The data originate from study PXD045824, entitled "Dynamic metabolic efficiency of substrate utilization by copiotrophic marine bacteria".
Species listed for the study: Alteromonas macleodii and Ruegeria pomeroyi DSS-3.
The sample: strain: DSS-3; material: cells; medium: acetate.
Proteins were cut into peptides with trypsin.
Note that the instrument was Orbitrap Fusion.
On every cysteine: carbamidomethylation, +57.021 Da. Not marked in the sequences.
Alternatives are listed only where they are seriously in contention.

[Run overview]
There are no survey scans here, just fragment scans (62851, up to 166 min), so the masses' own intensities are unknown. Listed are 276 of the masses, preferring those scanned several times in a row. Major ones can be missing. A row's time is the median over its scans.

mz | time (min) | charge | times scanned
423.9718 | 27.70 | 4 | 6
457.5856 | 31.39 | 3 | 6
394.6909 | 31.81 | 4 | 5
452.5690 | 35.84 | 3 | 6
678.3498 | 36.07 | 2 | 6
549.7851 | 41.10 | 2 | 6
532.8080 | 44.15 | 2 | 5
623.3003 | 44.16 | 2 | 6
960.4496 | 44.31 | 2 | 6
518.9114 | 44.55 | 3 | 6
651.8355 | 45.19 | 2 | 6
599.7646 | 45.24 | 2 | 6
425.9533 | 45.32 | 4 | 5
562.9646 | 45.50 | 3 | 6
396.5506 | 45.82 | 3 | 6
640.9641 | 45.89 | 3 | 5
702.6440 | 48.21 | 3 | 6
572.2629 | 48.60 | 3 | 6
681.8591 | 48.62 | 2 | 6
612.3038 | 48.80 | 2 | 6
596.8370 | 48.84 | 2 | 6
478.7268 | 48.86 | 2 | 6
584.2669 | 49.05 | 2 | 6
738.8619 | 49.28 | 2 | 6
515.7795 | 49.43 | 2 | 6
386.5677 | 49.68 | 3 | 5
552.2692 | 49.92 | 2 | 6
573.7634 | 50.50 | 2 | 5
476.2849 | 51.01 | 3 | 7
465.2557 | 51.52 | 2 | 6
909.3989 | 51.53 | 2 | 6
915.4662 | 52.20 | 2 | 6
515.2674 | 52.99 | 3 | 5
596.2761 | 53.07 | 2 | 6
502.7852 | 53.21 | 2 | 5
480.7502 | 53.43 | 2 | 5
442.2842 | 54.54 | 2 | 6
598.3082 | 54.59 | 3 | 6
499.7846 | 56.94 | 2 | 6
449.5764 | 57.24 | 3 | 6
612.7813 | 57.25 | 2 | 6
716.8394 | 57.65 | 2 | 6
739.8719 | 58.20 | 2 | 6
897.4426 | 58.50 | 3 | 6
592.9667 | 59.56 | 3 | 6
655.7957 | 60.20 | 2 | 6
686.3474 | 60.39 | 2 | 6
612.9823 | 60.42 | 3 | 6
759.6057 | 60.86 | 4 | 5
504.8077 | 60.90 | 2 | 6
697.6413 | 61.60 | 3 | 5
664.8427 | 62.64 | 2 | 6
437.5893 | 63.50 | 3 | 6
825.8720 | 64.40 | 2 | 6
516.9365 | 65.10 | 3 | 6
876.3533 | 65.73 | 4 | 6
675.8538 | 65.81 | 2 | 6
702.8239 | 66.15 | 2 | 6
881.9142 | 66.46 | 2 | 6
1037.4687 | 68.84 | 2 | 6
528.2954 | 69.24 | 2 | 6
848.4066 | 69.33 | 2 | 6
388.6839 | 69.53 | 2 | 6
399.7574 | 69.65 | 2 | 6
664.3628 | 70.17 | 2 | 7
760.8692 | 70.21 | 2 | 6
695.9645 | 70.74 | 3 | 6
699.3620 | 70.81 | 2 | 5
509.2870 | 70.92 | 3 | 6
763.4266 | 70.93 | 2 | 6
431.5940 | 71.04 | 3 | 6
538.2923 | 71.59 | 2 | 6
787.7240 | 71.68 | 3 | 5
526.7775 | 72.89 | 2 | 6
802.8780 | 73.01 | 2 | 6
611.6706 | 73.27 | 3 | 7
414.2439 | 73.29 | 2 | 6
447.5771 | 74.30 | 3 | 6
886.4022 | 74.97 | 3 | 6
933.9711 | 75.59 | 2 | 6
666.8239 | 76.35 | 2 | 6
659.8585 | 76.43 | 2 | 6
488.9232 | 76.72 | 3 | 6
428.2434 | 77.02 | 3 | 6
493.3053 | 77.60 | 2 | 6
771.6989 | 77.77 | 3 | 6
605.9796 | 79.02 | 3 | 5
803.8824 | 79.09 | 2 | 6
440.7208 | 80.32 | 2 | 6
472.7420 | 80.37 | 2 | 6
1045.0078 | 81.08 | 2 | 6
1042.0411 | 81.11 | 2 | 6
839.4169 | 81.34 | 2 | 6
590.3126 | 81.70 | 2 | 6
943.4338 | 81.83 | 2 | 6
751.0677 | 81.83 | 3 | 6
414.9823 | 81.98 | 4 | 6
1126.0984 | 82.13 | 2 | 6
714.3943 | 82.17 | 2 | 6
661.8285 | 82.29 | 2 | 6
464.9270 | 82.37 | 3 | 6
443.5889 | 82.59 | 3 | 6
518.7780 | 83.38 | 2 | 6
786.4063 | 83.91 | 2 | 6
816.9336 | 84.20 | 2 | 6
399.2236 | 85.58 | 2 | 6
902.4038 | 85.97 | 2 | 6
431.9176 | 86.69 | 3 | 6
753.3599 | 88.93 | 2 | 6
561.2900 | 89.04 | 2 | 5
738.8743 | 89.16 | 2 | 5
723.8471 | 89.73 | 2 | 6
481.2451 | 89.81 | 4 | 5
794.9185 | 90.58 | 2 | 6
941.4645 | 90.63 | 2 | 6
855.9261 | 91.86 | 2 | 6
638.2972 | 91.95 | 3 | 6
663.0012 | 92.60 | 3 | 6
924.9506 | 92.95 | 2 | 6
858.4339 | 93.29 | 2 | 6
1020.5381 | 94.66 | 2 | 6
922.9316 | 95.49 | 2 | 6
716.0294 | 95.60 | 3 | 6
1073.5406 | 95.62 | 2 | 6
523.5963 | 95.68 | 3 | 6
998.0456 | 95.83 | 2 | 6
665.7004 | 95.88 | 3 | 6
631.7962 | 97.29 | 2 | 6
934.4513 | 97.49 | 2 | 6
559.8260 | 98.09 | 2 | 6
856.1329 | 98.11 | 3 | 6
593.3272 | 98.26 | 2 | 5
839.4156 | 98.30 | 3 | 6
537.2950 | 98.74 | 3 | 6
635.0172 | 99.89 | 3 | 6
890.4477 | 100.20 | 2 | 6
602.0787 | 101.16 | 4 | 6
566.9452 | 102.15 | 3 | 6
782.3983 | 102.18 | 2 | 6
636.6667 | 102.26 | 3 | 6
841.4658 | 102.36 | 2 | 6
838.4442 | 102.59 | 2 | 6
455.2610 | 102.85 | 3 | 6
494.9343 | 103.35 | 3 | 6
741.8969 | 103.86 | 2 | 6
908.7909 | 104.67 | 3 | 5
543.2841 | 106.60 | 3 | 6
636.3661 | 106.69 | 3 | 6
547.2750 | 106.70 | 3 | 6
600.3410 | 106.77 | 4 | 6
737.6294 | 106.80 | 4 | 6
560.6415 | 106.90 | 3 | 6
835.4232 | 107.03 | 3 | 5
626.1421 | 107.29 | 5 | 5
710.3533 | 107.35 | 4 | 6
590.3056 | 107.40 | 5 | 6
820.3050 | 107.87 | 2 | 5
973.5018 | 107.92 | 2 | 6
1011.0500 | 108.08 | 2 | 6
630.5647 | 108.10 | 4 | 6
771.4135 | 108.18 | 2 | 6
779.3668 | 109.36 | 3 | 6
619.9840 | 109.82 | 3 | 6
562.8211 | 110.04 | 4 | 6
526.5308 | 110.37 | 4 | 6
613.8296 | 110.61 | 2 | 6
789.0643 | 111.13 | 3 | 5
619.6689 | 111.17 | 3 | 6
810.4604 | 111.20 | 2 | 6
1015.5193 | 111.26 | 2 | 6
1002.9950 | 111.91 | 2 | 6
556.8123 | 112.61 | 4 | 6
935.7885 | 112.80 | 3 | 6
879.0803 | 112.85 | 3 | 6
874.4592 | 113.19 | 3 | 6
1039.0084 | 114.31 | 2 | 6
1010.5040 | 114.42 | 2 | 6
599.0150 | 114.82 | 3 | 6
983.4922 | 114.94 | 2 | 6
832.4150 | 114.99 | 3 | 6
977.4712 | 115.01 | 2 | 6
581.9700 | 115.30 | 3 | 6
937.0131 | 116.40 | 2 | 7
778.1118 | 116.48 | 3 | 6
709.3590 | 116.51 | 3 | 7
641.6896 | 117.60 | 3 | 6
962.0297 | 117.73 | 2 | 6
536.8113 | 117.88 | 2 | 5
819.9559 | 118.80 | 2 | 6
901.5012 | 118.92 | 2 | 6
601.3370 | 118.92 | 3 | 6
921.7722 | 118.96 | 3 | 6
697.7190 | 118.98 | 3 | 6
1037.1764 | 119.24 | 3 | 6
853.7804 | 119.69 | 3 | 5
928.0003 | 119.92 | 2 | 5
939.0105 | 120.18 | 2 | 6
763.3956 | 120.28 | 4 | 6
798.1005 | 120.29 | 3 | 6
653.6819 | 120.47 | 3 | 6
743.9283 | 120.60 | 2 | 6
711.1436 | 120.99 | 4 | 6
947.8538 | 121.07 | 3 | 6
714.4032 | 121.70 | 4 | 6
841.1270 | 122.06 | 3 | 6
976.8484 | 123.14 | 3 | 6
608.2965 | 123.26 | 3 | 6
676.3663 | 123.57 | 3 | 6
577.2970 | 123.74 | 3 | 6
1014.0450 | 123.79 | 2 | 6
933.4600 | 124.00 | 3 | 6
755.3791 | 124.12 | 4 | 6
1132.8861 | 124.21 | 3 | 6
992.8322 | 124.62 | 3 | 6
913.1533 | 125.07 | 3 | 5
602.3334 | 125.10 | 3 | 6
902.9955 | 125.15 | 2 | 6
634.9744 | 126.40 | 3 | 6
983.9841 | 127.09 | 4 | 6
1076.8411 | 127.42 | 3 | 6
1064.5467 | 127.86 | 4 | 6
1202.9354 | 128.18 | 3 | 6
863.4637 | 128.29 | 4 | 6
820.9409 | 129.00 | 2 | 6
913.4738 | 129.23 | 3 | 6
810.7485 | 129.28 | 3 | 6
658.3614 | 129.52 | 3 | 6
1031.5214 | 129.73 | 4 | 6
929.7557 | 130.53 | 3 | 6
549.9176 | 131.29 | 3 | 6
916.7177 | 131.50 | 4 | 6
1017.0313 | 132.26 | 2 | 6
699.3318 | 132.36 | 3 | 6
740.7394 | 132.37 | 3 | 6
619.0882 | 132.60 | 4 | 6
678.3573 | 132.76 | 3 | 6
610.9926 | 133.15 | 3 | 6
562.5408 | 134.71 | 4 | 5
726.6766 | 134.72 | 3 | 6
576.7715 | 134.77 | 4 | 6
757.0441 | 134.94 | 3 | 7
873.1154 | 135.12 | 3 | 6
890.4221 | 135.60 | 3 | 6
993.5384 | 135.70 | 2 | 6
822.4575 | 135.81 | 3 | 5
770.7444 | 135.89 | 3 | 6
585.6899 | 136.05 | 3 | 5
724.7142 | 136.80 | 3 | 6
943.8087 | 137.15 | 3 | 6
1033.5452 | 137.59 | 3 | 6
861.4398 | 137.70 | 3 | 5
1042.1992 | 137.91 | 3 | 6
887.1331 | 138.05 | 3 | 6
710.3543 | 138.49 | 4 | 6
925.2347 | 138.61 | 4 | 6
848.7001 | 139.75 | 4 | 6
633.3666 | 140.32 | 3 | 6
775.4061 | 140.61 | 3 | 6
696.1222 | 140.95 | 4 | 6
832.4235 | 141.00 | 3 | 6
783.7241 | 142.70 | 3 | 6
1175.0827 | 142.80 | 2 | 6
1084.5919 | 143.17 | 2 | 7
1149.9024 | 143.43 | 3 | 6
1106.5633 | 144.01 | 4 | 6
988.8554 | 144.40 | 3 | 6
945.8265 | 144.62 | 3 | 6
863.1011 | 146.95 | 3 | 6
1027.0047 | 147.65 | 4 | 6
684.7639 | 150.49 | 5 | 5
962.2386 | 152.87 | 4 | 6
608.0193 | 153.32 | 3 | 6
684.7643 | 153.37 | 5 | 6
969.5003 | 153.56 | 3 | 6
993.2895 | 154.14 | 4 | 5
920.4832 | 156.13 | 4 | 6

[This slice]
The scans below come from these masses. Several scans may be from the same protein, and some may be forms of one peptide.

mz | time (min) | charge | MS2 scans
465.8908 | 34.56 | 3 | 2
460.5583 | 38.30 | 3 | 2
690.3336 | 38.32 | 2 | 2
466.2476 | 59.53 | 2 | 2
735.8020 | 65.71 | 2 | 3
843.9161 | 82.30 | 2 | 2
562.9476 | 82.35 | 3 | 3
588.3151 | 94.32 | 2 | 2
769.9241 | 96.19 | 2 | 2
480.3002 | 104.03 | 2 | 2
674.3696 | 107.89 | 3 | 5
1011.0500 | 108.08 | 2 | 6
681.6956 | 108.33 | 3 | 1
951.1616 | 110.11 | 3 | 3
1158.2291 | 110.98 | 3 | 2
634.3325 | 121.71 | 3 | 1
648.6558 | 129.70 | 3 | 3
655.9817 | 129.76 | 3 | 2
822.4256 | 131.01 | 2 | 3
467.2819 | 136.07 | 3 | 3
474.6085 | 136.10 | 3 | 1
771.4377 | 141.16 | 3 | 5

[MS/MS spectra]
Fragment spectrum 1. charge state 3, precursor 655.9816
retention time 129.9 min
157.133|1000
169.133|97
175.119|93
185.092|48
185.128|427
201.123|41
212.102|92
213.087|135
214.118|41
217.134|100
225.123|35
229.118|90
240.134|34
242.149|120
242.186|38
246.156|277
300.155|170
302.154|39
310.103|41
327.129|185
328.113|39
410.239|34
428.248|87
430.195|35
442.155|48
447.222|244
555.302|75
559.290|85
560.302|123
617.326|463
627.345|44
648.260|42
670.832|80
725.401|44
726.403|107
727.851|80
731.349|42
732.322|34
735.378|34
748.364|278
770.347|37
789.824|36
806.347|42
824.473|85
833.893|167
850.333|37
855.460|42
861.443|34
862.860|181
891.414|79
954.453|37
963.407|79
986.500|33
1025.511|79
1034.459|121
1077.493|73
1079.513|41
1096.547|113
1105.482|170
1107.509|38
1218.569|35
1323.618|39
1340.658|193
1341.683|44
Annotation: none made
Top candidate: no confident match

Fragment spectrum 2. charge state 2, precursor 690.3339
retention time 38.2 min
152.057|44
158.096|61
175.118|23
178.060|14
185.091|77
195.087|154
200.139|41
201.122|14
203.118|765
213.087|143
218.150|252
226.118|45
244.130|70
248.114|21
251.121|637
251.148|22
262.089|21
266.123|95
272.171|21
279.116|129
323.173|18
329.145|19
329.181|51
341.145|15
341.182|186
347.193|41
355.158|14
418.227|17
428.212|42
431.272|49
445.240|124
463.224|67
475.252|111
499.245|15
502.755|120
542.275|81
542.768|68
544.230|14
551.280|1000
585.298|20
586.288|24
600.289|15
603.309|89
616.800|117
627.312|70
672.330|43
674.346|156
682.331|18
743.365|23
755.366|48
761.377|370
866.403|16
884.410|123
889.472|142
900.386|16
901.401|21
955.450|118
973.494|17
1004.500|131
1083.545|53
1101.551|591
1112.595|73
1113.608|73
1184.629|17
Annotation: 218.150 (y(2) +AK), 347.193 (y(3) +E), 418.227 (y(4) +A), 475.252 (y(5) +G), 603.309 (y(6) +Q), 674.346 (y(7) +A), 761.377 (y(8) +S), 889.472 (y(9) +K), 445.240 (y(9)(2+)), 1004.500 (y(10) +D), 502.755 (y(10)(2+)), 1101.551 (y(11) +P), 551.280 (y(11)(2+)), 616.800 (y(12)(2+) +M), 279.116 (b(2) +FM), 200.139 (y(2)-18), 201.122 (y(2)-17), 329.181 (y(3)-18), 585.298 (y(6)-18), 586.288 (y(6)-17), 743.365 (y(8)-18), 1083.545 (y(11)-18), 542.275 (y(11)-18(2+)), 542.768 (y(11)-17(2+)), 251.121 (a(2)), 185.091 (internal-PD-28), 213.087 (internal-PD), 244.130 (internal-DK), 329.145 (internal-GAEA), 341.182 (internal-PDK), 428.212 (internal-PDKS), 627.312 (internal-PDKSAQ)
Top candidate: FMPDKSAQGAEAK
Estimated confidence: 99%
Source protein: Helicase, putative (SPO1417, Q5LTJ7)

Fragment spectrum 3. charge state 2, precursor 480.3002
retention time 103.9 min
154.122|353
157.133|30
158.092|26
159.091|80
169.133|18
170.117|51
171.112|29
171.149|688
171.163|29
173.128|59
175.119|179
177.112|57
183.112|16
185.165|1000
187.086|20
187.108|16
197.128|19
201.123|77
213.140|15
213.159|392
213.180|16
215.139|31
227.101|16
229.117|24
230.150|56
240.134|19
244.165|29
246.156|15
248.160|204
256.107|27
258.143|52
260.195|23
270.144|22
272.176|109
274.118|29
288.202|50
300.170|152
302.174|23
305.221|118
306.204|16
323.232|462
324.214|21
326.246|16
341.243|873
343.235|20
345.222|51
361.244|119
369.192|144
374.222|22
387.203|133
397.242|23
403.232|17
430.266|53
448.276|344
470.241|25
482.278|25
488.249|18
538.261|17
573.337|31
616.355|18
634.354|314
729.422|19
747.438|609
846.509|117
Annotation: 248.160 (y(2) +TK), 361.244 (y(3) +L), 448.276 (y(4) +S), 634.354 (y(5) +W), 747.438 (y(6) +L), 374.222 (y(6)(2+)), 846.509 (y(7) +V), 213.159 (b(2) +LV), 326.246 (b(3) +L), 230.150 (y(2)-18), 343.235 (y(3)-18), 430.266 (y(4)-18), 729.422 (y(6)-18), 185.165 (a(2)), 173.128 (internal-SL-28), 183.112 (internal-SL-18), 197.128 (internal-LT-18), 201.123 (internal-SL), 215.139 (internal-LT), 256.107 (internal-WS-18), 272.176 (internal-LW-28), 274.118 (internal-WS), 300.170 (internal-LW), 369.192 (internal-LWS-18), 387.203 (internal-LWS), 488.249 (internal-WSLT), 159.091 (W immonium)
Top candidate: LVLWSLTK
Estimated confidence: 99%
Source protein: Helicase, putative (SPO1417, Q5LTJ7)

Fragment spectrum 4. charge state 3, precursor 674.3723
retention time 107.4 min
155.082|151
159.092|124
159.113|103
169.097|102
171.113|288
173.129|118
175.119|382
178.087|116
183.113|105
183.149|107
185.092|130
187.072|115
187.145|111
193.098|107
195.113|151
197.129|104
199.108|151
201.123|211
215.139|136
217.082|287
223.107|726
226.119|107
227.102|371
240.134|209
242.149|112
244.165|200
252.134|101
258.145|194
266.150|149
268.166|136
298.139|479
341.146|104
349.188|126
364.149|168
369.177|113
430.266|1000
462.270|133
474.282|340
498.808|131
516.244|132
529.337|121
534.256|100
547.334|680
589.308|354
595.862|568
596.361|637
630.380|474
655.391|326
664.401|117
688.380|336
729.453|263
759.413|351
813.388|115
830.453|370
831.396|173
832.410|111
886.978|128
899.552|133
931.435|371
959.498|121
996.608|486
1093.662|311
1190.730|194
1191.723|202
Annotation: 430.266 (y(4)), 529.337 (y(5) +V), 630.380 (y(6) +T), 729.453 (y(7) +V), 899.552 (y(9) +GL), 996.608 (y(10) +P), 498.808 (y(10)(2+)), 1093.662 (y(11) +P), 547.334 (y(11)(2+)), 595.862 (y(12)(2+) +P), 171.113 (b(2) +GL), 258.145 (b(3) +S), 534.256 (b(5) +EF), 831.396 (b(8) +PEA), 240.134 (b(3)-18), 369.177 (b(4)-18), 516.244 (b(5)-18), 252.134 (internal-PPG), 266.150 (internal-APP), 268.166 (internal-PGL), 298.139 (internal-PEA), 349.188 (internal-PPPG), 364.149 (internal-SEF), 462.270 (internal-PPPGL), 596.361 (y(12)(2+)+i)
Top candidate: GLSEFPEAPPPGLVTVPSVK
Estimated confidence: 99%
Source protein: Helicase, putative (SPO1417, Q5LTJ7)

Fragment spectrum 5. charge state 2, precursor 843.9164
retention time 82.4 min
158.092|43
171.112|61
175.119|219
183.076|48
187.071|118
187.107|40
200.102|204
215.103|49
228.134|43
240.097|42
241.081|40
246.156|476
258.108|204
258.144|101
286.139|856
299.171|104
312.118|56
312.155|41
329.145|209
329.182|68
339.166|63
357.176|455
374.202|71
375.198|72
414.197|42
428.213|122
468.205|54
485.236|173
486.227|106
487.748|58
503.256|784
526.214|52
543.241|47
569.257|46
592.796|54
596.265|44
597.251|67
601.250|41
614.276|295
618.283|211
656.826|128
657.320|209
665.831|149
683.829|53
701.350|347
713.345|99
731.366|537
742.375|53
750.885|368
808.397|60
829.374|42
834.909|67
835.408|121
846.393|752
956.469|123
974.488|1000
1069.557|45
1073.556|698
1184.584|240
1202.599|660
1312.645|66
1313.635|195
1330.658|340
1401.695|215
Annotation: 175.119 (y(1) +R), 246.156 (y(2) +A), 375.198 (y(3) +E), 503.256 (y(4) +Q), 618.283 (y(5) +D), 731.366 (y(6) +L), 846.393 (y(7) +D), 974.488 (y(8) +K), 487.748 (y(8)(2+)), 1073.556 (y(9) +V), 1202.599 (y(10) +E), 1330.658 (y(11) +Q), 665.831 (y(11)(2+)), 1401.695 (y(12) +A), 701.350 (y(12)(2+)), 750.885 (y(13)(2+) +V), 808.397 (y(14)(2+) +D), 187.071 (b(2) +AD), 286.139 (b(3) +V), 357.176 (b(4) +A), 485.236 (b(5) +Q), 614.276 (b(6) +E), 713.345 (b(7) +V), 956.469 (b(9) +KD), 1069.557 (b(10) +L), 1184.584 (b(11) +D), 592.796 (b(11)(2+)), 1312.645 (b(12) +Q), 656.826 (b(12)(2+)), 158.092 (y(1)-17), 486.227 (y(4)-17), 829.374 (y(7)-17), 1313.635 (y(11)-17), 657.320 (y(11)-17(2+)), 742.375 (y(13)-17(2+)), 339.166 (b(4)-18), 468.205 (b(5)-17), 596.265 (b(6)-18), 597.251 (b(6)-17), 258.144 (a(3)), 329.182 (a(4)), 834.909 (p-18(2+)), 835.408 (p-17(2+)), 171.112 (internal-VA), 187.107 (internal-DV-28), 200.102 (internal-AQ), 215.103 (internal-DV), 240.097 (internal-QE-18), 258.108 (internal-QE), 299.171 (internal-VAQ), 329.145 (internal-AQE), 414.197 (internal-DVAQ), 428.213 (internal-VAQE)
Top candidate: ADVAQEVKDLDQEAR
Estimated confidence: 99%
Source protein: Helicase, putative (SPO1417, Q5LTJ7)

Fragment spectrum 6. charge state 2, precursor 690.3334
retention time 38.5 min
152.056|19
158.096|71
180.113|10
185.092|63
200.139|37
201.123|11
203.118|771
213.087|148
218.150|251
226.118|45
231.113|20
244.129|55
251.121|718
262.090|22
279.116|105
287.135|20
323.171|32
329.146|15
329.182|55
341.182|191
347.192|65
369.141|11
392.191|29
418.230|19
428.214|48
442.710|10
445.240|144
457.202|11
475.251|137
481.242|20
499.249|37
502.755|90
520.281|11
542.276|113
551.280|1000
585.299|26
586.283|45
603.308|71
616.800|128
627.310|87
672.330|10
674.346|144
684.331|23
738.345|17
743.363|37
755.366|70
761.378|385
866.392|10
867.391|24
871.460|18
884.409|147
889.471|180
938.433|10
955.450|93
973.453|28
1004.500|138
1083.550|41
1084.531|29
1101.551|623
Same precursor as scan 2 and at about the same time. The peaks in common include scan 2's y(8), y(9), y(9)(2+), y(10), y(10)(2+), y(11), y(11)(2+) and y(12)(2+).
Annotation: 218.150 (y(2) +AK), 347.192 (y(3) +E), 418.230 (y(4) +A), 475.251 (y(5) +G), 603.308 (y(6) +Q), 674.346 (y(7) +A), 761.378 (y(8) +S), 889.471 (y(9) +K), 445.240 (y(9)(2+)), 1004.500 (y(10) +D), 502.755 (y(10)(2+)), 1101.551 (y(11) +P), 551.280 (y(11)(2+)), 616.800 (y(12)(2+) +M), 279.116 (b(2) +FM), 200.139 (y(2)-18), 201.123 (y(2)-17), 329.182 (y(3)-18), 585.299 (y(6)-18), 586.283 (y(6)-17), 743.363 (y(8)-18), 871.460 (y(9)-18), 1083.550 (y(11)-18), 1084.531 (y(11)-17), 542.276 (y(11)-18(2+)), 251.121 (a(2)), 185.092 (internal-PD-28), 213.087 (internal-PD), 244.129 (internal-DK), 287.135 (internal-SAQ), 329.146 (internal-GAEA), 341.182 (internal-PDK), 428.214 (internal-PDKS), 499.249 (internal-PDKSA), 627.310 (internal-PDKSAQ)
Top candidate: FMPDKSAQGAEAK
Estimated confidence: 99%
Source protein: Helicase, putative (SPO1417, Q5LTJ7)

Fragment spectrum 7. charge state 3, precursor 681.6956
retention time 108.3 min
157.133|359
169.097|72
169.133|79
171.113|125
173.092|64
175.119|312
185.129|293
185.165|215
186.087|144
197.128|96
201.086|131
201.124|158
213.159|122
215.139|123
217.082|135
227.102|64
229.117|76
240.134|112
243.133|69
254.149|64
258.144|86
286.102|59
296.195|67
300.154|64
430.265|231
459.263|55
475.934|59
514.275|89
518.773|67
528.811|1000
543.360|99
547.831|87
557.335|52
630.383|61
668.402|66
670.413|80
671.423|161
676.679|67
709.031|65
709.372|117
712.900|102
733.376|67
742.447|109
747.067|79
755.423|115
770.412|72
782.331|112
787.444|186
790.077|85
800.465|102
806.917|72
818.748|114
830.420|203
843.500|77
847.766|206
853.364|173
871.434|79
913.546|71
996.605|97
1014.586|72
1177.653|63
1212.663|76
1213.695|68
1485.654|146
Annotation: 430.265 (y(4)), 630.383 (y(6) +TV), 996.605 (y(10)), 755.423 (y(15)(2+)), 171.113 (b(2) +GL), 258.144 (b(3) +S), 782.331 (b(7)), 853.364 (b(8) +A), 240.134 (b(3)-18)
Top candidate: GLSEFPEAPPPGLVTVPSVK and a sodium ion in place of a proton (+21.982 Da), position not fixed by the fragments
Estimated confidence: 40%
Source protein: Helicase, putative (SPO1417, Q5LTJ7), if the peptide is right

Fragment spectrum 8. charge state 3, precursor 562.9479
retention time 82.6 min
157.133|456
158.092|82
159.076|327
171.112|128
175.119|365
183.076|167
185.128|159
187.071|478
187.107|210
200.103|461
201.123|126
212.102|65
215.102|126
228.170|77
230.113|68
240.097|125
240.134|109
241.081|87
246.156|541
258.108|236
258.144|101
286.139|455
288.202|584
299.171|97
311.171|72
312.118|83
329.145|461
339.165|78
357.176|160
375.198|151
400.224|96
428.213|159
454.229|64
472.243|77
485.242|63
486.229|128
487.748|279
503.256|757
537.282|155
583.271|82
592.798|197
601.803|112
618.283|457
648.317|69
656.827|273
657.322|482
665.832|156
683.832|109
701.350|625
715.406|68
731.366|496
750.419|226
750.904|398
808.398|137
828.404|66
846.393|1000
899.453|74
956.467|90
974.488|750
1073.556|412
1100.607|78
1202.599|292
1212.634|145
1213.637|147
Same neutral mass as scan 5, at another charge and at about the same time. Shared peaks include scan 5's y(7), y(8), y(8)(2+), y(9), y(10), y(11)(2+), y(12)(2+) and y(14)(2+).
Annotation: 175.119 (y(1) +R), 246.156 (y(2) +A), 375.198 (y(3) +E), 503.256 (y(4) +Q), 618.283 (y(5) +D), 731.366 (y(6) +L), 846.393 (y(7) +D), 974.488 (y(8) +K), 487.748 (y(8)(2+)), 1073.556 (y(9) +V), 537.282 (y(9)(2+)), 1202.599 (y(10) +E), 601.803 (y(10)(2+)), 665.832 (y(11)(2+) +Q), 701.350 (y(12)(2+) +A), 808.398 (y(14)(2+) +DV), 187.071 (b(2) +AD), 286.139 (b(3) +V), 357.176 (b(4) +A), 956.467 (b(9)), 592.798 (b(11)(2+) +LD), 656.827 (b(12)(2+) +Q), 158.092 (y(1)-17), 485.242 (y(4)-18), 486.229 (y(4)-17), 657.322 (y(11)-17(2+)), 339.165 (b(4)-18), 159.076 (a(2)), 258.144 (a(3)), 171.112 (internal-VA), 187.107 (internal-DV-28), 200.103 (internal-AQ), 215.102 (internal-DV), 228.170 (internal-VK), 230.113 (internal-QE-28), 240.097 (internal-QE-18), 258.108 (internal-QE), 299.171 (internal-VAQ), 329.145 (internal-AQE), 428.213 (internal-VAQE)
Top candidate: ADVAQEVKDLDQEAR
Estimated confidence: 99%
Source protein: Helicase, putative (SPO1417, Q5LTJ7)

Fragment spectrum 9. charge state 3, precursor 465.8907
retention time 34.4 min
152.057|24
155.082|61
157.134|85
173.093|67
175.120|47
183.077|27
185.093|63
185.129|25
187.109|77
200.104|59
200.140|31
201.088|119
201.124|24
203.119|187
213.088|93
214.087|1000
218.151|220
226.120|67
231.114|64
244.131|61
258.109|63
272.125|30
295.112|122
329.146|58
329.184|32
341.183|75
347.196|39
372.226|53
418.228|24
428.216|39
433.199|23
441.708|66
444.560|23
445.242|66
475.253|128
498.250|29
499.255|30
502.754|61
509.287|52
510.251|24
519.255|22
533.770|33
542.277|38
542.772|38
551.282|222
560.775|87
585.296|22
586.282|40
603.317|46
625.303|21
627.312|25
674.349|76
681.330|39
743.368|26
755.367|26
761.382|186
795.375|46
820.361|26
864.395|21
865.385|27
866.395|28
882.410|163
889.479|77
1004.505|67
Relative to scan 2, the neutral mass is about 16.00 Da heavier. Recurring here: that scan's y(6), y(7), y(8), y(9), y(9)(2+), y(10), y(10)(2+) and y(11)(2+). Moved by the same mass: scan 2's b(2) to 295.112.
Annotation: 218.151 (y(2) +AK), 347.196 (y(3) +E), 418.228 (y(4) +A), 475.253 (y(5) +G), 603.317 (y(6) +Q), 674.349 (y(7) +A), 761.382 (y(8) +S), 889.479 (y(9) +K), 445.242 (y(9)(2+)), 1004.505 (y(10) +D), 502.754 (y(10)(2+)), 551.282 (y(11)(2+) +P), 295.112 (b(2) +FM[Oxidation]), 200.140 (y(2)-18), 201.124 (y(2)-17), 329.184 (y(3)-18), 585.296 (y(6)-18), 586.282 (y(6)-17), 743.368 (y(8)-18), 542.277 (y(11)-18(2+)), 542.772 (y(11)-17(2+)), 231.114 (b(2)-64), 444.560 (p-64(3+)), 258.109 (internal-GAE), 272.125 (internal-AEA), 329.146 (internal-GAEA), 341.183 (internal-PDK), 428.216 (internal-PDKS), 499.255 (internal-PDKSA), 627.312 (internal-PDKSAQ)
Top candidate: FM[Oxidation]PDKSAQGAEAK
Estimated confidence: 99%
Source protein: Helicase, putative (SPO1417, Q5LTJ7)

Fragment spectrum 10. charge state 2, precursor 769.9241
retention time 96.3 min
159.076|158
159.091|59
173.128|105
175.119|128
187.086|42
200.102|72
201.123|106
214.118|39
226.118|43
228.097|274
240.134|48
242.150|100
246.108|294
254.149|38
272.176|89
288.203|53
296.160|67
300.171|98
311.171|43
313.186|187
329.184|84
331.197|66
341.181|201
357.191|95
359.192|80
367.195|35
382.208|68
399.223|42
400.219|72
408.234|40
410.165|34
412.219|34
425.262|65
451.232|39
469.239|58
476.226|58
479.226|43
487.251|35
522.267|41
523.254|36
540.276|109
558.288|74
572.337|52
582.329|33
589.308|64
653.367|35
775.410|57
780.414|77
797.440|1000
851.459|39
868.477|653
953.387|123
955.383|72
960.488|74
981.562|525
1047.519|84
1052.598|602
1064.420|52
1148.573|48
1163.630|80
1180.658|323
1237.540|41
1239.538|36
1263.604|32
Annotation: 175.119 (y(1) +R), 288.203 (y(2) +L), 425.262 (y(3) +H), 797.440 (y(6) +PQF), 868.477 (y(7) +A), 981.562 (y(8) +L), 1052.598 (y(9) +A), 1180.658 (y(10) +Q), 159.076 (b(2) +SA), 246.108 (b(3) +S), 359.192 (b(4) +L), 487.251 (b(5) +Q), 558.288 (b(6) +A), 408.234 (y(3)-17), 780.414 (y(6)-17), 851.459 (y(7)-17), 1163.630 (y(10)-17), 228.097 (b(3)-18), 341.181 (b(4)-18), 469.239 (b(5)-18), 540.276 (b(6)-18), 653.367 (b(7)-18), 331.197 (a(4)), 173.128 (internal-SL-28), 200.102 (internal-QA), 201.123 (internal-SL), 226.118 (internal-PQ), 242.150 (internal-LQ), 311.171 (internal-SLQ-18), 313.186 (internal-LQA), 329.184 (internal-SLQ), 400.219 (internal-ASLQ)
Top candidate: SASLQALAPQFHLR
Estimated confidence: 99%
Source protein: Helicase, putative (SPO1417, Q5LTJ7)
Likely also present: LWGVQPDMMCTAK, charge 2, m/z 768.85; its peaks: 300.171 (b(2)), 357.191 (b(3)), 479.226 (y(4)), 953.387 (y(8)), 1237.540 (y(11))

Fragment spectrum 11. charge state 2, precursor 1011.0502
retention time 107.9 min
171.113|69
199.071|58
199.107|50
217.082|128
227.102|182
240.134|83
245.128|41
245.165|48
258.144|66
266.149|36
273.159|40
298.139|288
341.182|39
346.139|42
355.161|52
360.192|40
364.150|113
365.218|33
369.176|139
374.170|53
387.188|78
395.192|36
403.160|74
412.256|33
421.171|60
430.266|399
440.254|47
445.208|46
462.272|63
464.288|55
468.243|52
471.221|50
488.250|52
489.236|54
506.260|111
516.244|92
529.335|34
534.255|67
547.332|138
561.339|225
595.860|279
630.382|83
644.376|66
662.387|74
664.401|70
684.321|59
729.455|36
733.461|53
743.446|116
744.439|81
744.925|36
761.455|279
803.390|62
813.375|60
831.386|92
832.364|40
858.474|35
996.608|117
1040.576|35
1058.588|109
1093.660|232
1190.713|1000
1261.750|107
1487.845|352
The same neutral mass as scan 4, at another charge. Shared peaks include scan 4's y(4), y(5), y(6), y(7), y(10), y(11), y(11)(2+) and y(12)(2+).
Annotation: 430.266 (y(4)), 529.335 (y(5) +V), 630.382 (y(6) +T), 729.455 (y(7) +V), 996.608 (y(10) +PGL), 1093.660 (y(11) +P), 547.332 (y(11)(2+)), 1190.713 (y(12) +P), 595.860 (y(12)(2+)), 1261.750 (y(13) +A), 1487.845 (y(15) +PE), 171.113 (b(2) +GL), 258.144 (b(3) +S), 387.188 (b(4) +E), 534.255 (b(5) +F), 831.386 (b(8) +PEA), 412.256 (y(4)-18), 240.134 (b(3)-18), 369.176 (b(4)-18), 516.244 (b(5)-18), 813.375 (b(8)-18), 506.260 (a(5)), 803.390 (a(8)), 199.071 (internal-SE-18), 199.107 (internal-PE-28), 217.082 (internal-SE), 227.102 (internal-PE), 245.128 (internal-FP), 266.149 (internal-APP), 298.139 (internal-PEA), 346.139 (internal-SEF-18), 364.150 (internal-SEF), 365.218 (internal-PPGL), 374.170 (internal-EFP), 395.192 (internal-PEAP), 445.208 (internal-FPEA), 462.272 (internal-PPPGL), 464.288 (internal-PPGLV), 561.339 (internal-PPPGLV)
Top candidate: GLSEFPEAPPPGLVTVPSVK
Estimated confidence: 99%
Source protein: Helicase, putative (SPO1417, Q5LTJ7)

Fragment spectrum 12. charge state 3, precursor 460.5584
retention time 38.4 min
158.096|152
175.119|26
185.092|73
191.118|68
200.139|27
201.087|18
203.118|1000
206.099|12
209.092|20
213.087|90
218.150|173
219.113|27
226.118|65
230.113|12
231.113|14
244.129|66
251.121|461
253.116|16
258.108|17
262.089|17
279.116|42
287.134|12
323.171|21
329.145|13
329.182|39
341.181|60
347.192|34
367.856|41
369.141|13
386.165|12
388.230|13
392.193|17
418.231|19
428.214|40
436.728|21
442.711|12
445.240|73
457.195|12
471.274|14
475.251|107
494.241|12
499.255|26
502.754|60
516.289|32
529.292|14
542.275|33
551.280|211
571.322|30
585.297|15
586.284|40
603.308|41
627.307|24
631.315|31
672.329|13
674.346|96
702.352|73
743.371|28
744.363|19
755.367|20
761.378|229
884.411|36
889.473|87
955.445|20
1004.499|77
The same neutral mass as scan 2, in a different charge state and at about the same time. The peaks in common include that scan's y(6), y(7), y(8), y(9), y(9)(2+), y(10), y(10)(2+) and y(11)(2+).
Annotation: 218.150 (y(2) +AK), 347.192 (y(3) +E), 418.231 (y(4) +A), 475.251 (y(5) +G), 603.308 (y(6) +Q), 674.346 (y(7) +A), 761.378 (y(8) +S), 889.473 (y(9) +K), 445.240 (y(9)(2+)), 1004.499 (y(10) +D), 502.754 (y(10)(2+)), 551.280 (y(11)(2+) +P), 367.856 (y(11)(3+)), 279.116 (b(2) +FM), 200.139 (y(2)-18), 329.182 (y(3)-18), 585.297 (y(6)-18), 586.284 (y(6)-17), 743.371 (y(8)-18), 436.728 (y(9)-17(2+)), 494.241 (y(10)-17(2+)), 542.275 (y(11)-18(2+)), 251.121 (a(2)), 185.092 (internal-PD-28), 201.087 (internal-AE), 213.087 (internal-PD), 244.129 (internal-DK), 258.108 (internal-GAE), 287.134 (internal-SAQ), 329.145 (internal-GAEA), 341.181 (internal-PDK), 386.165 (internal-QGAE), 428.214 (internal-PDKS), 627.307 (internal-PDKSAQ)
Top candidate: FMPDKSAQGAEAK
Estimated confidence: 99%
Source protein: Helicase, putative (SPO1417, Q5LTJ7)

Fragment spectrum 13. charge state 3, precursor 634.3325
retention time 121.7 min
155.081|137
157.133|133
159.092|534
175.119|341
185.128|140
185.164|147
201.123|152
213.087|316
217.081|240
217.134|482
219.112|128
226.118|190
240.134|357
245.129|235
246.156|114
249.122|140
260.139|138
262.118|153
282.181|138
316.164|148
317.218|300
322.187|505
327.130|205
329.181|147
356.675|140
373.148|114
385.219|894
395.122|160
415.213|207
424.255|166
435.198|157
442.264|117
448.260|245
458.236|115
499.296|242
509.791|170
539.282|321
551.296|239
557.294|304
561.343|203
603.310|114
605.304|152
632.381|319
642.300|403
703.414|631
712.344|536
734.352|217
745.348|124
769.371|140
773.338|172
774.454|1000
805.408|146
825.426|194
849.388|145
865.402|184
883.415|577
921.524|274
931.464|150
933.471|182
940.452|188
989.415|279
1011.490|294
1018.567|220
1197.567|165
Annotation: 317.218 (y(3) +GLK), 448.260 (y(4) +M), 561.343 (y(5) +L), 632.381 (y(6) +A), 703.414 (y(7) +A), 774.454 (y(8) +A), 921.524 (y(9) +F), 1018.567 (y(10) +P), 509.791 (y(10)(2+)), 329.181 (b(3) +EKA), 442.264 (b(4) +I), 557.294 (b(5) +D), 769.371 (b(7) +PD), 883.415 (b(8) +N), 240.134 (b(2)-18), 424.255 (b(4)-18), 539.282 (b(5)-18), 865.402 (b(8)-18), 316.164 (internal-PFA), 327.130 (internal-PDN)
Top candidate: EKAIDPDNPFAAALMGLK
Estimated confidence: 99%
Source protein: Helicase, putative (SPO1417, Q5LTJ7)
Likely also present: RLDPCMSEVFTWADLPEAHMK, charge 4, m/z 634.05; its peaks: 385.219 (b(3)), 415.213 (y(3)), 642.300 (b(5)), 712.344 (y(6)), 773.338 (b(6)), 825.426 (y(7)), 940.452 (y(8)), 989.415 (b(8)), 1011.490 (y(9)), 1197.567 (y(10))

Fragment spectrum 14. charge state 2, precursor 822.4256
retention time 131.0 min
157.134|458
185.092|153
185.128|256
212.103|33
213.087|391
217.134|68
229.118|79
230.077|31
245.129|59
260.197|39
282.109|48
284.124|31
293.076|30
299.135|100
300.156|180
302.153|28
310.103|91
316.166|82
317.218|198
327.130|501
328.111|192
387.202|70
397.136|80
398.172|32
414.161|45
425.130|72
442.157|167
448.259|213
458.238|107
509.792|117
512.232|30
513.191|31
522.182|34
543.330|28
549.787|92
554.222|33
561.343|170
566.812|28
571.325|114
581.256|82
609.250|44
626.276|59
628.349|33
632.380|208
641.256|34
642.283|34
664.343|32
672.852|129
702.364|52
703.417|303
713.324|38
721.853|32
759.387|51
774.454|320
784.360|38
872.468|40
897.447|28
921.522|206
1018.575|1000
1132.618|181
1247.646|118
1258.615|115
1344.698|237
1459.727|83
Against scan 13, the neutral mass is about 257.14 Da lighter. The peaks in common include scan 13's y(4), y(5), y(6), y(7), y(8), y(9), y(10) and y(10)(2+). Shifted by that mass: that scan's b(4) to 185.128 (b(2) here), b(5) to 300.156 (b(3) here), b(7) to 512.232 (b(5) here), b(8) to 626.276 (b(6) here).
Annotation: 260.197 (y(2) +LK), 317.218 (y(3) +G), 448.259 (y(4) +M), 561.343 (y(5) +L), 632.380 (y(6) +A), 703.417 (y(7) +A), 774.454 (y(8) +A), 921.522 (y(9) +F), 1018.575 (y(10) +P), 509.792 (y(10)(2+)), 1132.618 (y(11) +N), 566.812 (y(11)(2+)), 1247.646 (y(12) +D), 1344.698 (y(13) +P), 672.852 (y(13)(2+)), 1459.727 (y(14) +D), 185.128 (b(2) +AI), 300.156 (b(3) +D), 512.232 (b(5) +PD), 626.276 (b(6) +N), 664.343 (y(13)-17(2+)), 721.853 (y(14)-17(2+)), 609.250 (b(6)-17), 157.134 (a(2)), 185.092 (internal-DP-28), 212.103 (internal-NP), 213.087 (internal-DP), 217.134 (internal-PF-28), 229.118 (internal-ID), 230.077 (internal-DN), 245.129 (internal-PF), 302.153 (internal-LMG), 316.166 (internal-PFA), 327.130 (internal-PDN), 387.202 (internal-PFAA), 442.157 (internal-DPDN), 458.238 (internal-PFAAA), 571.325 (internal-PFAAAL)
Top candidate: AIDPDNPFAAALMGLK
Estimated confidence: 99%
Source protein: Helicase, putative (SPO1417, Q5LTJ7)

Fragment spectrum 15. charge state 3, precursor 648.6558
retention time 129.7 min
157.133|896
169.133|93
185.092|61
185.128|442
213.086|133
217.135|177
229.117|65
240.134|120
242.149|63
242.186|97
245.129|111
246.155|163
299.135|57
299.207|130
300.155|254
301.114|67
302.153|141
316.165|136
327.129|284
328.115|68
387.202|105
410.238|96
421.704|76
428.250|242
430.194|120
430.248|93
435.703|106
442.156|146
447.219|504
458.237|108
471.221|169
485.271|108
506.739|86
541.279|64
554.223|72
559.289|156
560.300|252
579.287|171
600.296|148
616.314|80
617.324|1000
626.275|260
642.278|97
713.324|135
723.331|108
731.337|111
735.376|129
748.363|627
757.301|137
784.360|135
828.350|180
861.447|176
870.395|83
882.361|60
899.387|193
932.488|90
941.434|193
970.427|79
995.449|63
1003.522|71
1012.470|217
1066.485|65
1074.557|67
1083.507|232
Against scan 14, the neutral mass is about 300.11 Da heavier. Recurring here: scan 14's b(2), b(3) and b(6). Shifted by that mass: scan 14's y(2) to 560.300 (y(5) here), y(3) to 617.324 (y(6) here), y(4) to 748.363 (y(7) here), y(5) to 861.447 (y(8) here), y(6) to 932.488 (y(9) here).
Annotation: 447.219 (y(4)), 560.300 (y(5) +L), 617.324 (y(6) +G), 748.363 (y(7) +M), 861.447 (y(8) +L), 932.488 (y(9) +A), 1003.522 (y(10) +A), 1074.557 (y(11) +A), 185.128 (b(2) +AI), 300.155 (b(3) +D), 626.275 (b(6) +PDN), 723.331 (b(7) +P), 870.395 (b(8) +F), 941.434 (b(9) +A), 1012.470 (b(10) +A), 1083.507 (b(11) +A), 301.114 (y(3)-18), 430.194 (y(4)-17), 600.296 (y(6)-17), 731.337 (y(7)-17), 458.237 (y(9)-17(2+)), 995.449 (b(10)-17), 1066.485 (b(11)-17), 157.133 (a(2)), 185.092 (internal-DP-28), 213.086 (internal-DP), 217.135 (internal-PF-28), 229.117 (internal-ID), 242.186 (internal-LK), 245.129 (internal-PF), 299.207 (internal-GLK), 302.153 (internal-LMG), 316.165 (internal-PFA), 327.129 (internal-PDN), 328.115 (internal-DPD), 387.202 (internal-PFAA), 428.250 (internal-GLKE), 430.248 (internal-MGLK), 442.156 (internal-DPDN)
Top candidate: AIDPDNPFAAALMGLKEGN
Estimated confidence: 99%
Source protein: Helicase, putative (SPO1417, Q5LTJ7)

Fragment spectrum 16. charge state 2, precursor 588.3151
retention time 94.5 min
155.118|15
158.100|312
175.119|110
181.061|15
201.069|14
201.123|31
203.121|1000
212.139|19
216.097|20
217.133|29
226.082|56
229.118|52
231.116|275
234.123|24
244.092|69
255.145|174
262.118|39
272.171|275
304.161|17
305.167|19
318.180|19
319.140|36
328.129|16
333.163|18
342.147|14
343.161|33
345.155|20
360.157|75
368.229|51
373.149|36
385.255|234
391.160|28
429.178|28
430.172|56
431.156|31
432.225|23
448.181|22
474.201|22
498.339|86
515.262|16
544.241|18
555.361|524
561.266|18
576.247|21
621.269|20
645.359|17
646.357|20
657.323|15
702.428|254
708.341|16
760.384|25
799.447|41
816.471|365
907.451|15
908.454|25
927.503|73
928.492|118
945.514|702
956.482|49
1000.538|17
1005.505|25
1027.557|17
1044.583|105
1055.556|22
Annotation: 175.119 (y(1) +R), 272.171 (y(2) +P), 385.255 (y(3) +L), 498.339 (y(4) +I), 555.361 (y(5) +G), 702.428 (y(6) +F), 816.471 (y(7) +N), 945.514 (y(8) +E), 1044.583 (y(9) +V), 231.116 (b(2) +MV), 360.157 (b(3) +E), 474.201 (b(4) +N), 621.269 (b(5) +F), 255.145 (y(2)-17), 368.229 (y(3)-17), 799.447 (y(7)-17), 927.503 (y(8)-18), 928.492 (y(8)-17), 1027.557 (y(9)-17), 342.147 (b(3)-18), 203.121 (a(2)), 201.123 (internal-VE-28), 216.097 (internal-EN-28), 226.082 (internal-EN-18), 229.118 (internal-VE), 234.123 (internal-NF-28), 244.092 (internal-EN), 262.118 (internal-NF), 318.180 (internal-FGI), 319.140 (internal-NFG), 343.161 (internal-VEN), 373.149 (internal-ENF-18), 391.160 (internal-ENF), 432.225 (internal-NFGI), 448.181 (internal-ENFG)
Top candidate: MVENFGILPR
Estimated confidence: 99%
Source protein: Helicase, putative (SPO1417, Q5LTJ7)

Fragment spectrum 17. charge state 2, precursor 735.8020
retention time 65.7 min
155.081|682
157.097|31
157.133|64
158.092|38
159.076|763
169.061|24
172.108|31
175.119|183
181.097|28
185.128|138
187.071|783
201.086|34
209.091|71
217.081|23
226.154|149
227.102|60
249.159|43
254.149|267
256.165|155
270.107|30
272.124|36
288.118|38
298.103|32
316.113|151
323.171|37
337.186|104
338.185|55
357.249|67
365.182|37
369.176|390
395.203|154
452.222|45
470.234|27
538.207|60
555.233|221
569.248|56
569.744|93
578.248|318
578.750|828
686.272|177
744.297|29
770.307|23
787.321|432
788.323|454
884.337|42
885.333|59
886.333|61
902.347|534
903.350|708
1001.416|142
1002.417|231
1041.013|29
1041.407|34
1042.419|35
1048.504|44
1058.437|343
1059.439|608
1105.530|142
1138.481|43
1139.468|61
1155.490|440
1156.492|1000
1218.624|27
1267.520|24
Annotation: 175.119 (y(1) +R), 338.185 (y(2) +Y), 395.203 (y(3) +G), 555.233 (y(4) +C), 686.272 (y(5) +M), 787.321 (y(6) +T), 902.347 (y(7) +D), 1001.416 (y(8) +V), 1058.437 (y(9) +G), 1155.490 (y(10) +P), 578.248 (y(10)(2+)), 187.071 (b(2) +DA), 316.113 (b(3) +E), 158.092 (y(1)-17), 538.207 (y(4)-17), 884.337 (y(7)-18), 1041.407 (y(9)-17), 169.061 (b(2)-18), 298.103 (b(3)-18), 159.076 (a(2)), 288.118 (a(3)), 155.081 (internal-PG), 157.097 (internal-GV), 201.086 (internal-AE), 209.091 (internal-EP-18), 217.081 (internal-DT), 227.102 (internal-EP), 254.149 (internal-PGV), 272.124 (internal-GVD), 369.176 (internal-PGVD), 1042.419 (y(9)-17+i)
Top candidate: DAEPGVDTMCGYR
Estimated confidence: 99%
Source protein: Helicase, putative (SPO1417, Q5LTJ7)

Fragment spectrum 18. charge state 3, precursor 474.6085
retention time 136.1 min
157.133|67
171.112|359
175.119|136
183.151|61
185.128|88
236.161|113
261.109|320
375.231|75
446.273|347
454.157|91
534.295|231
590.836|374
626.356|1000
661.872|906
Annotation: 175.119 (y(1) +R), 375.231 (y(3) +LS), 446.273 (y(4) +A), 534.295 (y(9)(2+)), 590.836 (y(10)(2+) +L), 626.356 (y(11)(2+) +A), 661.872 (y(12)(2+) +A), 171.112 (b(2) +VA), 157.133 (internal-AL-28), 185.128 (internal-AL)
Top candidate: VAALFEPLLALSR with a sodium ion in place of a proton (+21.982 Da) (unlocalised)
Estimated confidence: 90%
Source protein: Helicase, putative (SPO1417, Q5LTJ7)

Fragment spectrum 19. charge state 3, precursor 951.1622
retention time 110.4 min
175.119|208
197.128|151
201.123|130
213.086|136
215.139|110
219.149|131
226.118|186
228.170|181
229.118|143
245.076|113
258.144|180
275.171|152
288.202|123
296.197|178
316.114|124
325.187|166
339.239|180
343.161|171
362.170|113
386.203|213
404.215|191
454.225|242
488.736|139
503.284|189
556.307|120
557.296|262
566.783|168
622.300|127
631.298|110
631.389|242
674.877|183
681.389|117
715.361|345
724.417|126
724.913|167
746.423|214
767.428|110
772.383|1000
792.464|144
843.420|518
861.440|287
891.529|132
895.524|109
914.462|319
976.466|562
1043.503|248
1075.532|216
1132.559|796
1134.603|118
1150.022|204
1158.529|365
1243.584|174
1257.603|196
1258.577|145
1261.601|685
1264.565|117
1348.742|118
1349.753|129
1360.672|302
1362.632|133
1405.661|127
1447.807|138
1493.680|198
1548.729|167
Annotation: 275.171 (y(2) +QK), 404.215 (y(3) +E), 503.284 (y(4) +V), 715.361 (y(6) +PD), 772.383 (y(7) +G), 843.420 (y(8) +A), 914.462 (y(9) +A), 1043.503 (y(10) +E), 1158.529 (y(11) +D), 1257.603 (y(12) +V), 215.139 (b(2) +LT), 557.296 (b(6)), 767.428 (b(8) +PL), 895.524 (b(9) +K), 1348.742 (b(13)), 674.877 (b(13)(2+)), 1447.807 (b(14) +V), 724.417 (b(14)(2+)), 258.144 (y(2)-17), 386.203 (y(3)-18), 197.128 (b(2)-18), 296.197 (b(3)-18), 201.123 (internal-TV), 213.086 (internal-DP), 226.118 (internal-PQ), 229.118 (internal-VE), 245.076 (internal-DE), 316.114 (internal-DEA), 325.187 (internal-PQV), 339.239 (internal-PLK), 343.161 (internal-VGAD), 362.170 (internal-FVD), 724.913 (b(14)(2+)+i), 1349.753 (b(13)+i)
Top candidate: LTVGADPLKPQVEVFVDEAAGPDVEQK
Estimated confidence: 99%
Source protein: Helicase, putative (SPO1417, Q5LTJ7)
Likely also present: VKVNDGPFEGFDGMVEGVDDDSQKLR, charge 3, m/z 951.78; its peaks: 175.119 (y(1)), 228.170 (b(2)), 288.202 (y(2)), 556.307 (b(5)), 631.389 (y(5)), 861.440 (y(7)), 976.466 (y(8)), 1075.532 (y(9)), 1132.559 (y(10)), 1261.601 (y(11)), 1360.672 (y(12)), 1362.632 (b(13)), 1493.680 (b(14)), 1548.729 (y(14))

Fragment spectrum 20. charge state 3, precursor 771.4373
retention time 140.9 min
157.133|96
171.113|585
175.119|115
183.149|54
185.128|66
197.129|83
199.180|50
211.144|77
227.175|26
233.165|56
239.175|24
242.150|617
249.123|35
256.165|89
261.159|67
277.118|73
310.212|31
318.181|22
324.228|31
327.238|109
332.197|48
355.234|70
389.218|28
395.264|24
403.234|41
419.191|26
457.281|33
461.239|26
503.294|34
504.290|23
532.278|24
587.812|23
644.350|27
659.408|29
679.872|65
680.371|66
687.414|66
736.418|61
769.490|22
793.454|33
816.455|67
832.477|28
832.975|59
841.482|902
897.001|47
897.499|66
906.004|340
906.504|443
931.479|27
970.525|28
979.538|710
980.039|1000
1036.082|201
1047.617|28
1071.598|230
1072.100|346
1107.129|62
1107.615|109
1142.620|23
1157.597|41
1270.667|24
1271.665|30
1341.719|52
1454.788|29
Relative to scan 18, the neutral mass is about 890.49 Da heavier. Recurring here: scan 18's b(2) and y(1). Shifted by that mass, divided by the ion's charge: scan 18's y(9)(2+) to 979.538 (y(18)(2+) here), y(10)(2+) to 1036.082 (y(19)(2+) here), y(11)(2+) to 1071.598 (y(20)(2+) here).
Annotation: 175.119 (y(1) +R), 503.294 (y(5)), 687.414 (y(7) +AL), 816.455 (y(8) +E), 931.479 (y(9) +D), 587.812 (y(11)(2+) +SR), 644.350 (y(12)(2+) +L), 679.872 (y(13)(2+) +A), 736.418 (y(14)(2+) +L), 906.004 (y(17)(2+) +EPL), 979.538 (y(18)(2+) +F), 1036.082 (y(19)(2+) +L), 1071.598 (y(20)(2+) +A), 171.113 (b(2) +VA), 242.150 (b(3) +A), 355.234 (b(4) +L), 841.482 (b(8)), 1157.597 (y(11)-17), 1270.667 (y(12)-17), 1341.719 (y(13)-17), 1454.788 (y(14)-17), 832.477 (y(16)-18(2+)), 832.975 (y(16)-17(2+)), 897.499 (y(17)-17(2+)), 970.525 (y(18)-18(2+)), 897.001 (b(17)-17(2+)), 327.238 (a(4)), 157.133 (internal-AL-28), 183.149 (internal-PL-28), 185.128 (internal-AL), 199.180 (internal-LL-28), 211.144 (internal-PL), 227.175 (internal-LL), 233.165 (internal-LF-28), 249.123 (internal-FE-28), 256.165 (internal-AAL), 261.159 (internal-LF), 277.118 (internal-FE), 324.228 (internal-PLL), 332.197 (internal-ALF), 395.264 (internal-PLLA), 403.234 (internal-AALF), 461.239 (internal-ALFE), 680.371 (y(13)(2+)+i), 906.504 (y(17)(2+)+i), 980.039 (y(18)(2+)+i), 1072.100 (y(20)(2+)+i), 1271.665 (y(12)-17+i)
Top candidate: VAALFEPLLALSRDEALSGLAR
Estimated confidence: 99%
Source protein: Helicase, putative (SPO1417, Q5LTJ7)

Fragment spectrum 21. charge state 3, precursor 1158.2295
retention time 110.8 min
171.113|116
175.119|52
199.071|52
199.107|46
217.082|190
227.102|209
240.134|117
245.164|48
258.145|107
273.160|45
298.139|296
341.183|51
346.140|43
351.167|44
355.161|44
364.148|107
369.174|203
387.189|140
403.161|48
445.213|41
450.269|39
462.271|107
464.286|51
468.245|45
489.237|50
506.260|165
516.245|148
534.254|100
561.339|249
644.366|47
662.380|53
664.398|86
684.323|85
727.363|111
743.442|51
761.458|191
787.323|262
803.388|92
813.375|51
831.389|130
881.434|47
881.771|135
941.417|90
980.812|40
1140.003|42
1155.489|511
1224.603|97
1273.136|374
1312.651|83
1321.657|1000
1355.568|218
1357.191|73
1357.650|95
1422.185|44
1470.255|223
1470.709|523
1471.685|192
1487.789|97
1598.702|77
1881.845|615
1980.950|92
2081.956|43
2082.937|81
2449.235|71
Against scan 4, this peptide measures about 1451.57 Da heavier. Recurring here: that scan's b(2), b(3), b(5) and b(8). Shifted by that mass, divided by the ion's charge: scan 4's y(4) to 1881.845 (y(17) here), y(5) to 1980.950 (y(18) here), y(6) to 2081.956 (y(19) here), y(10)(2+) to 1224.603 (y(23)(2+) here), y(11)(2+) to 1273.136 (y(24)(2+) here).
Annotation: 175.119 (y(1) +R), 787.323 (y(6)), 1155.489 (y(10)), 1355.568 (y(12) +AE), 1598.702 (y(14) +KD), 1881.845 (y(17) +PSV), 941.417 (y(17)(2+)), 1980.950 (y(18) +V), 2081.956 (y(19) +T), 1224.603 (y(23)(2+)), 1273.136 (y(24)(2+) +P), 1321.657 (y(25)(2+) +P), 1357.191 (y(26)(2+) +A), 171.113 (b(2) +GL), 258.145 (b(3) +S), 387.189 (b(4) +E), 534.254 (b(5) +F), 831.389 (b(8) +PEA), 1312.651 (y(25)-18(2+)), 240.134 (b(3)-18), 369.174 (b(4)-18), 516.245 (b(5)-18), 813.375 (b(8)-18), 506.260 (a(5)), 199.071 (internal-SE-18), 199.107 (internal-PE-28), 217.082 (internal-SE), 227.102 (internal-PE), 298.139 (internal-PEA), 346.140 (internal-SEF-18), 355.161 (internal-AEPG), 364.148 (internal-SEF), 462.271 (internal-PPPGL), 464.286 (internal-PPGLV), 561.339 (internal-PPPGLV)
Top candidate: GLSEFPEAPPPGLVTVPSVKDAEPGVDTMCGYR
Estimated confidence: 99%
Source protein: Helicase, putative (SPO1417, Q5LTJ7)

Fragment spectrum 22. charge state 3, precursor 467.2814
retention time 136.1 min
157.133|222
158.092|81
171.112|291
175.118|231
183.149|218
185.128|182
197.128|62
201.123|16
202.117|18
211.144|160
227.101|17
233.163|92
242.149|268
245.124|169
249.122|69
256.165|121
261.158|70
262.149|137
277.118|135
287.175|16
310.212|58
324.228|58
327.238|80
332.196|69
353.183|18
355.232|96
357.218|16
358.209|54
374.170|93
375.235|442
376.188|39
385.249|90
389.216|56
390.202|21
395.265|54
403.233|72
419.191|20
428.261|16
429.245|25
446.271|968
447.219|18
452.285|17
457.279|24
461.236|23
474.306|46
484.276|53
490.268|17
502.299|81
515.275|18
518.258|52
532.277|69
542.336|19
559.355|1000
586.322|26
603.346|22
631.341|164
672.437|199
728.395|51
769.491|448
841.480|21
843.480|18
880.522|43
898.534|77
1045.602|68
Against scan 18, the neutral mass is about 21.98 Da lighter. The peaks in common include scan 18's b(2), y(1), y(3) and y(4).
Annotation: 175.118 (y(1) +R), 262.149 (y(2) +S), 375.235 (y(3) +L), 446.271 (y(4) +A), 559.355 (y(5) +L), 672.437 (y(6) +L), 769.491 (y(7) +P), 385.249 (y(7)(2+)), 898.534 (y(8) +E), 1045.602 (y(9) +F), 171.112 (b(2) +VA), 242.149 (b(3) +A), 355.232 (b(4) +L), 502.299 (b(5) +F), 631.341 (b(6) +E), 728.395 (b(7) +P), 841.480 (b(8) +L), 158.092 (y(1)-17), 245.124 (y(2)-17), 358.209 (y(3)-17), 428.261 (y(4)-18), 429.245 (y(4)-17), 880.522 (y(8)-18), 327.238 (a(4)), 474.306 (a(5)), 603.346 (a(6)), 157.133 (internal-AL-28), 183.149 (internal-PL-28), 185.128 (internal-AL), 201.123 (internal-LS), 211.144 (internal-PL), 227.101 (internal-EP), 233.163 (internal-LF-28), 249.122 (internal-FE-28), 256.165 (internal-AAL), 261.158 (internal-LF), 277.118 (internal-FE), 324.228 (internal-PLL), 332.196 (internal-ALF), 374.170 (internal-FEP), 390.202 (internal-LFE), 395.265 (internal-PLLA), 403.233 (internal-AALF), 461.236 (internal-ALFE)
Top candidate: VAALFEPLLALSR
Estimated confidence: 99%
Source protein: Helicase, putative (SPO1417, Q5LTJ7)

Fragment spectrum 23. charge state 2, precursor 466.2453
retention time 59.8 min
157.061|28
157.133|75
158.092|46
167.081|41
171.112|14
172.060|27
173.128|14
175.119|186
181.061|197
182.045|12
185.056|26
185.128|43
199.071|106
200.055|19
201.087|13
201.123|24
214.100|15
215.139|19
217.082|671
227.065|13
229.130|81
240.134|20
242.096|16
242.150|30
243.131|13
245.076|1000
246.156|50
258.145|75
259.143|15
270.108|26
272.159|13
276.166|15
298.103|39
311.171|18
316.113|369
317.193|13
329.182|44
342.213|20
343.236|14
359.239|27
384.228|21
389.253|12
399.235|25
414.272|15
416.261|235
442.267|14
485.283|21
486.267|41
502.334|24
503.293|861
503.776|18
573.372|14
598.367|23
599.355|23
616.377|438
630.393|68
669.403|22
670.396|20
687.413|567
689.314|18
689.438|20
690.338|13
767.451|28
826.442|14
Against scan 20, the neutral mass is about 1380.81 Da lighter. Recurring here: that scan's y(1), y(5) and y(7).
Annotation: 175.119 (y(1) +R), 246.156 (y(2) +A), 359.239 (y(3) +L), 416.261 (y(4) +G), 503.293 (y(5) +S), 616.377 (y(6) +L), 687.413 (y(7) +A), 245.076 (b(2) +DE), 316.113 (b(3) +A), 158.092 (y(1)-17), 229.130 (y(2)-17), 342.213 (y(3)-17), 399.235 (y(4)-17), 485.283 (y(5)-18), 486.267 (y(5)-17), 598.367 (y(6)-18), 599.355 (y(6)-17), 669.403 (y(7)-18), 227.065 (b(2)-18), 298.103 (b(3)-18), 217.082 (a(2)), 157.133 (internal-AL-28), 171.112 (internal-GL), 173.128 (internal-LS-28), 185.128 (internal-AL), 201.087 (internal-EA), 201.123 (internal-LS), 240.134 (internal-LSG-18), 242.150 (internal-GLA), 258.145 (internal-LSG), 272.159 (internal-ALS), 329.182 (internal-ALSG)
Top candidate: DEALSGLAR
Estimated confidence: 99%
Source protein: Helicase, putative (SPO1417, Q5LTJ7)
Likely also present: QMLQQHGALLTR, charge 3, m/z 465.92; its peaks: 276.166 (y(2)), 389.253 (y(3)), 502.334 (y(4)), 573.372 (y(5)), 630.393 (y(6)), 767.451 (y(7))

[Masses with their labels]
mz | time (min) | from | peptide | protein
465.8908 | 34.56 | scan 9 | FM[Oxidation]PDKSAQGAEAK | Helicase, putative (Q5LTJ7)
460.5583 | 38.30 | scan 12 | FMPDKSAQGAEAK | Helicase, putative (Q5LTJ7)
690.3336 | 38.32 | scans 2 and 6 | FMPDKSAQGAEAK | Helicase, putative (Q5LTJ7)
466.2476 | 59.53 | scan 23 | DEALSGLAR | Helicase, putative (Q5LTJ7)
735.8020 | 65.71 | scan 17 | DAEPGVDTMCGYR | Helicase, putative (Q5LTJ7)
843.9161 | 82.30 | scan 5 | ADVAQEVKDLDQEAR | Helicase, putative (Q5LTJ7)
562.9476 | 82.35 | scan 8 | ADVAQEVKDLDQEAR | Helicase, putative (Q5LTJ7)
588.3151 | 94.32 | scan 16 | MVENFGILPR | Helicase, putative (Q5LTJ7)
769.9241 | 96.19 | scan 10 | SASLQALAPQFHLR | Helicase, putative (Q5LTJ7)
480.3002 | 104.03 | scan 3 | LVLWSLTK | Helicase, putative (Q5LTJ7)
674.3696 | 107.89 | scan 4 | GLSEFPEAPPPGLVTVPSVK | Helicase, putative (Q5LTJ7)
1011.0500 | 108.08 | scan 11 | GLSEFPEAPPPGLVTVPSVK | Helicase, putative (Q5LTJ7)
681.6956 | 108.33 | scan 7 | GLSEFPEAPPPGLVTVPSVK, carrying a sodium ion in place of a proton (+21.982 Da) at an undetermined site (only a guess) | Helicase, putative (Q5LTJ7), if the peptide is right
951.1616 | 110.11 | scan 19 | LTVGADPLKPQVEVFVDEAAGPDVEQK | Helicase, putative (Q5LTJ7)
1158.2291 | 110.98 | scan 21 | GLSEFPEAPPPGLVTVPSVKDAEPGVDTMCGYR | Helicase, putative (Q5LTJ7)
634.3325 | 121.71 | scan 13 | EKAIDPDNPFAAALMGLK | Helicase, putative (Q5LTJ7)
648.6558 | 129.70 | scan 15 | AIDPDNPFAAALMGLKEGN | Helicase, putative (Q5LTJ7)
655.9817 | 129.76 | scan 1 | not assigned | -
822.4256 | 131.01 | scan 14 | AIDPDNPFAAALMGLK | Helicase, putative (Q5LTJ7)
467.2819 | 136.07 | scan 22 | VAALFEPLLALSR | Helicase, putative (Q5LTJ7)
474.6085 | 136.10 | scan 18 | VAALFEPLLALSR plus a sodium ion in place of a proton (+21.982 Da), site not determined | Helicase, putative (Q5LTJ7)
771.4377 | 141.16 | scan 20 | VAALFEPLLALSRDEALSGLAR | Helicase, putative (Q5LTJ7)

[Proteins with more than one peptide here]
- Scans 2, 3, 4, 5, 6, 8, 9, 10, 11, 12, 13, 14, 15, 16, 17, 18, 19, 20, 21, 22 and 23: 15 peptides of Helicase, putative (SPO1417, Q5LTJ7). These scans cover residues 509-521, 525-538, 568-594, 607-628, 634-658, 688-728 and 939-959 of its 959 residues. Scan 7 may belong here too.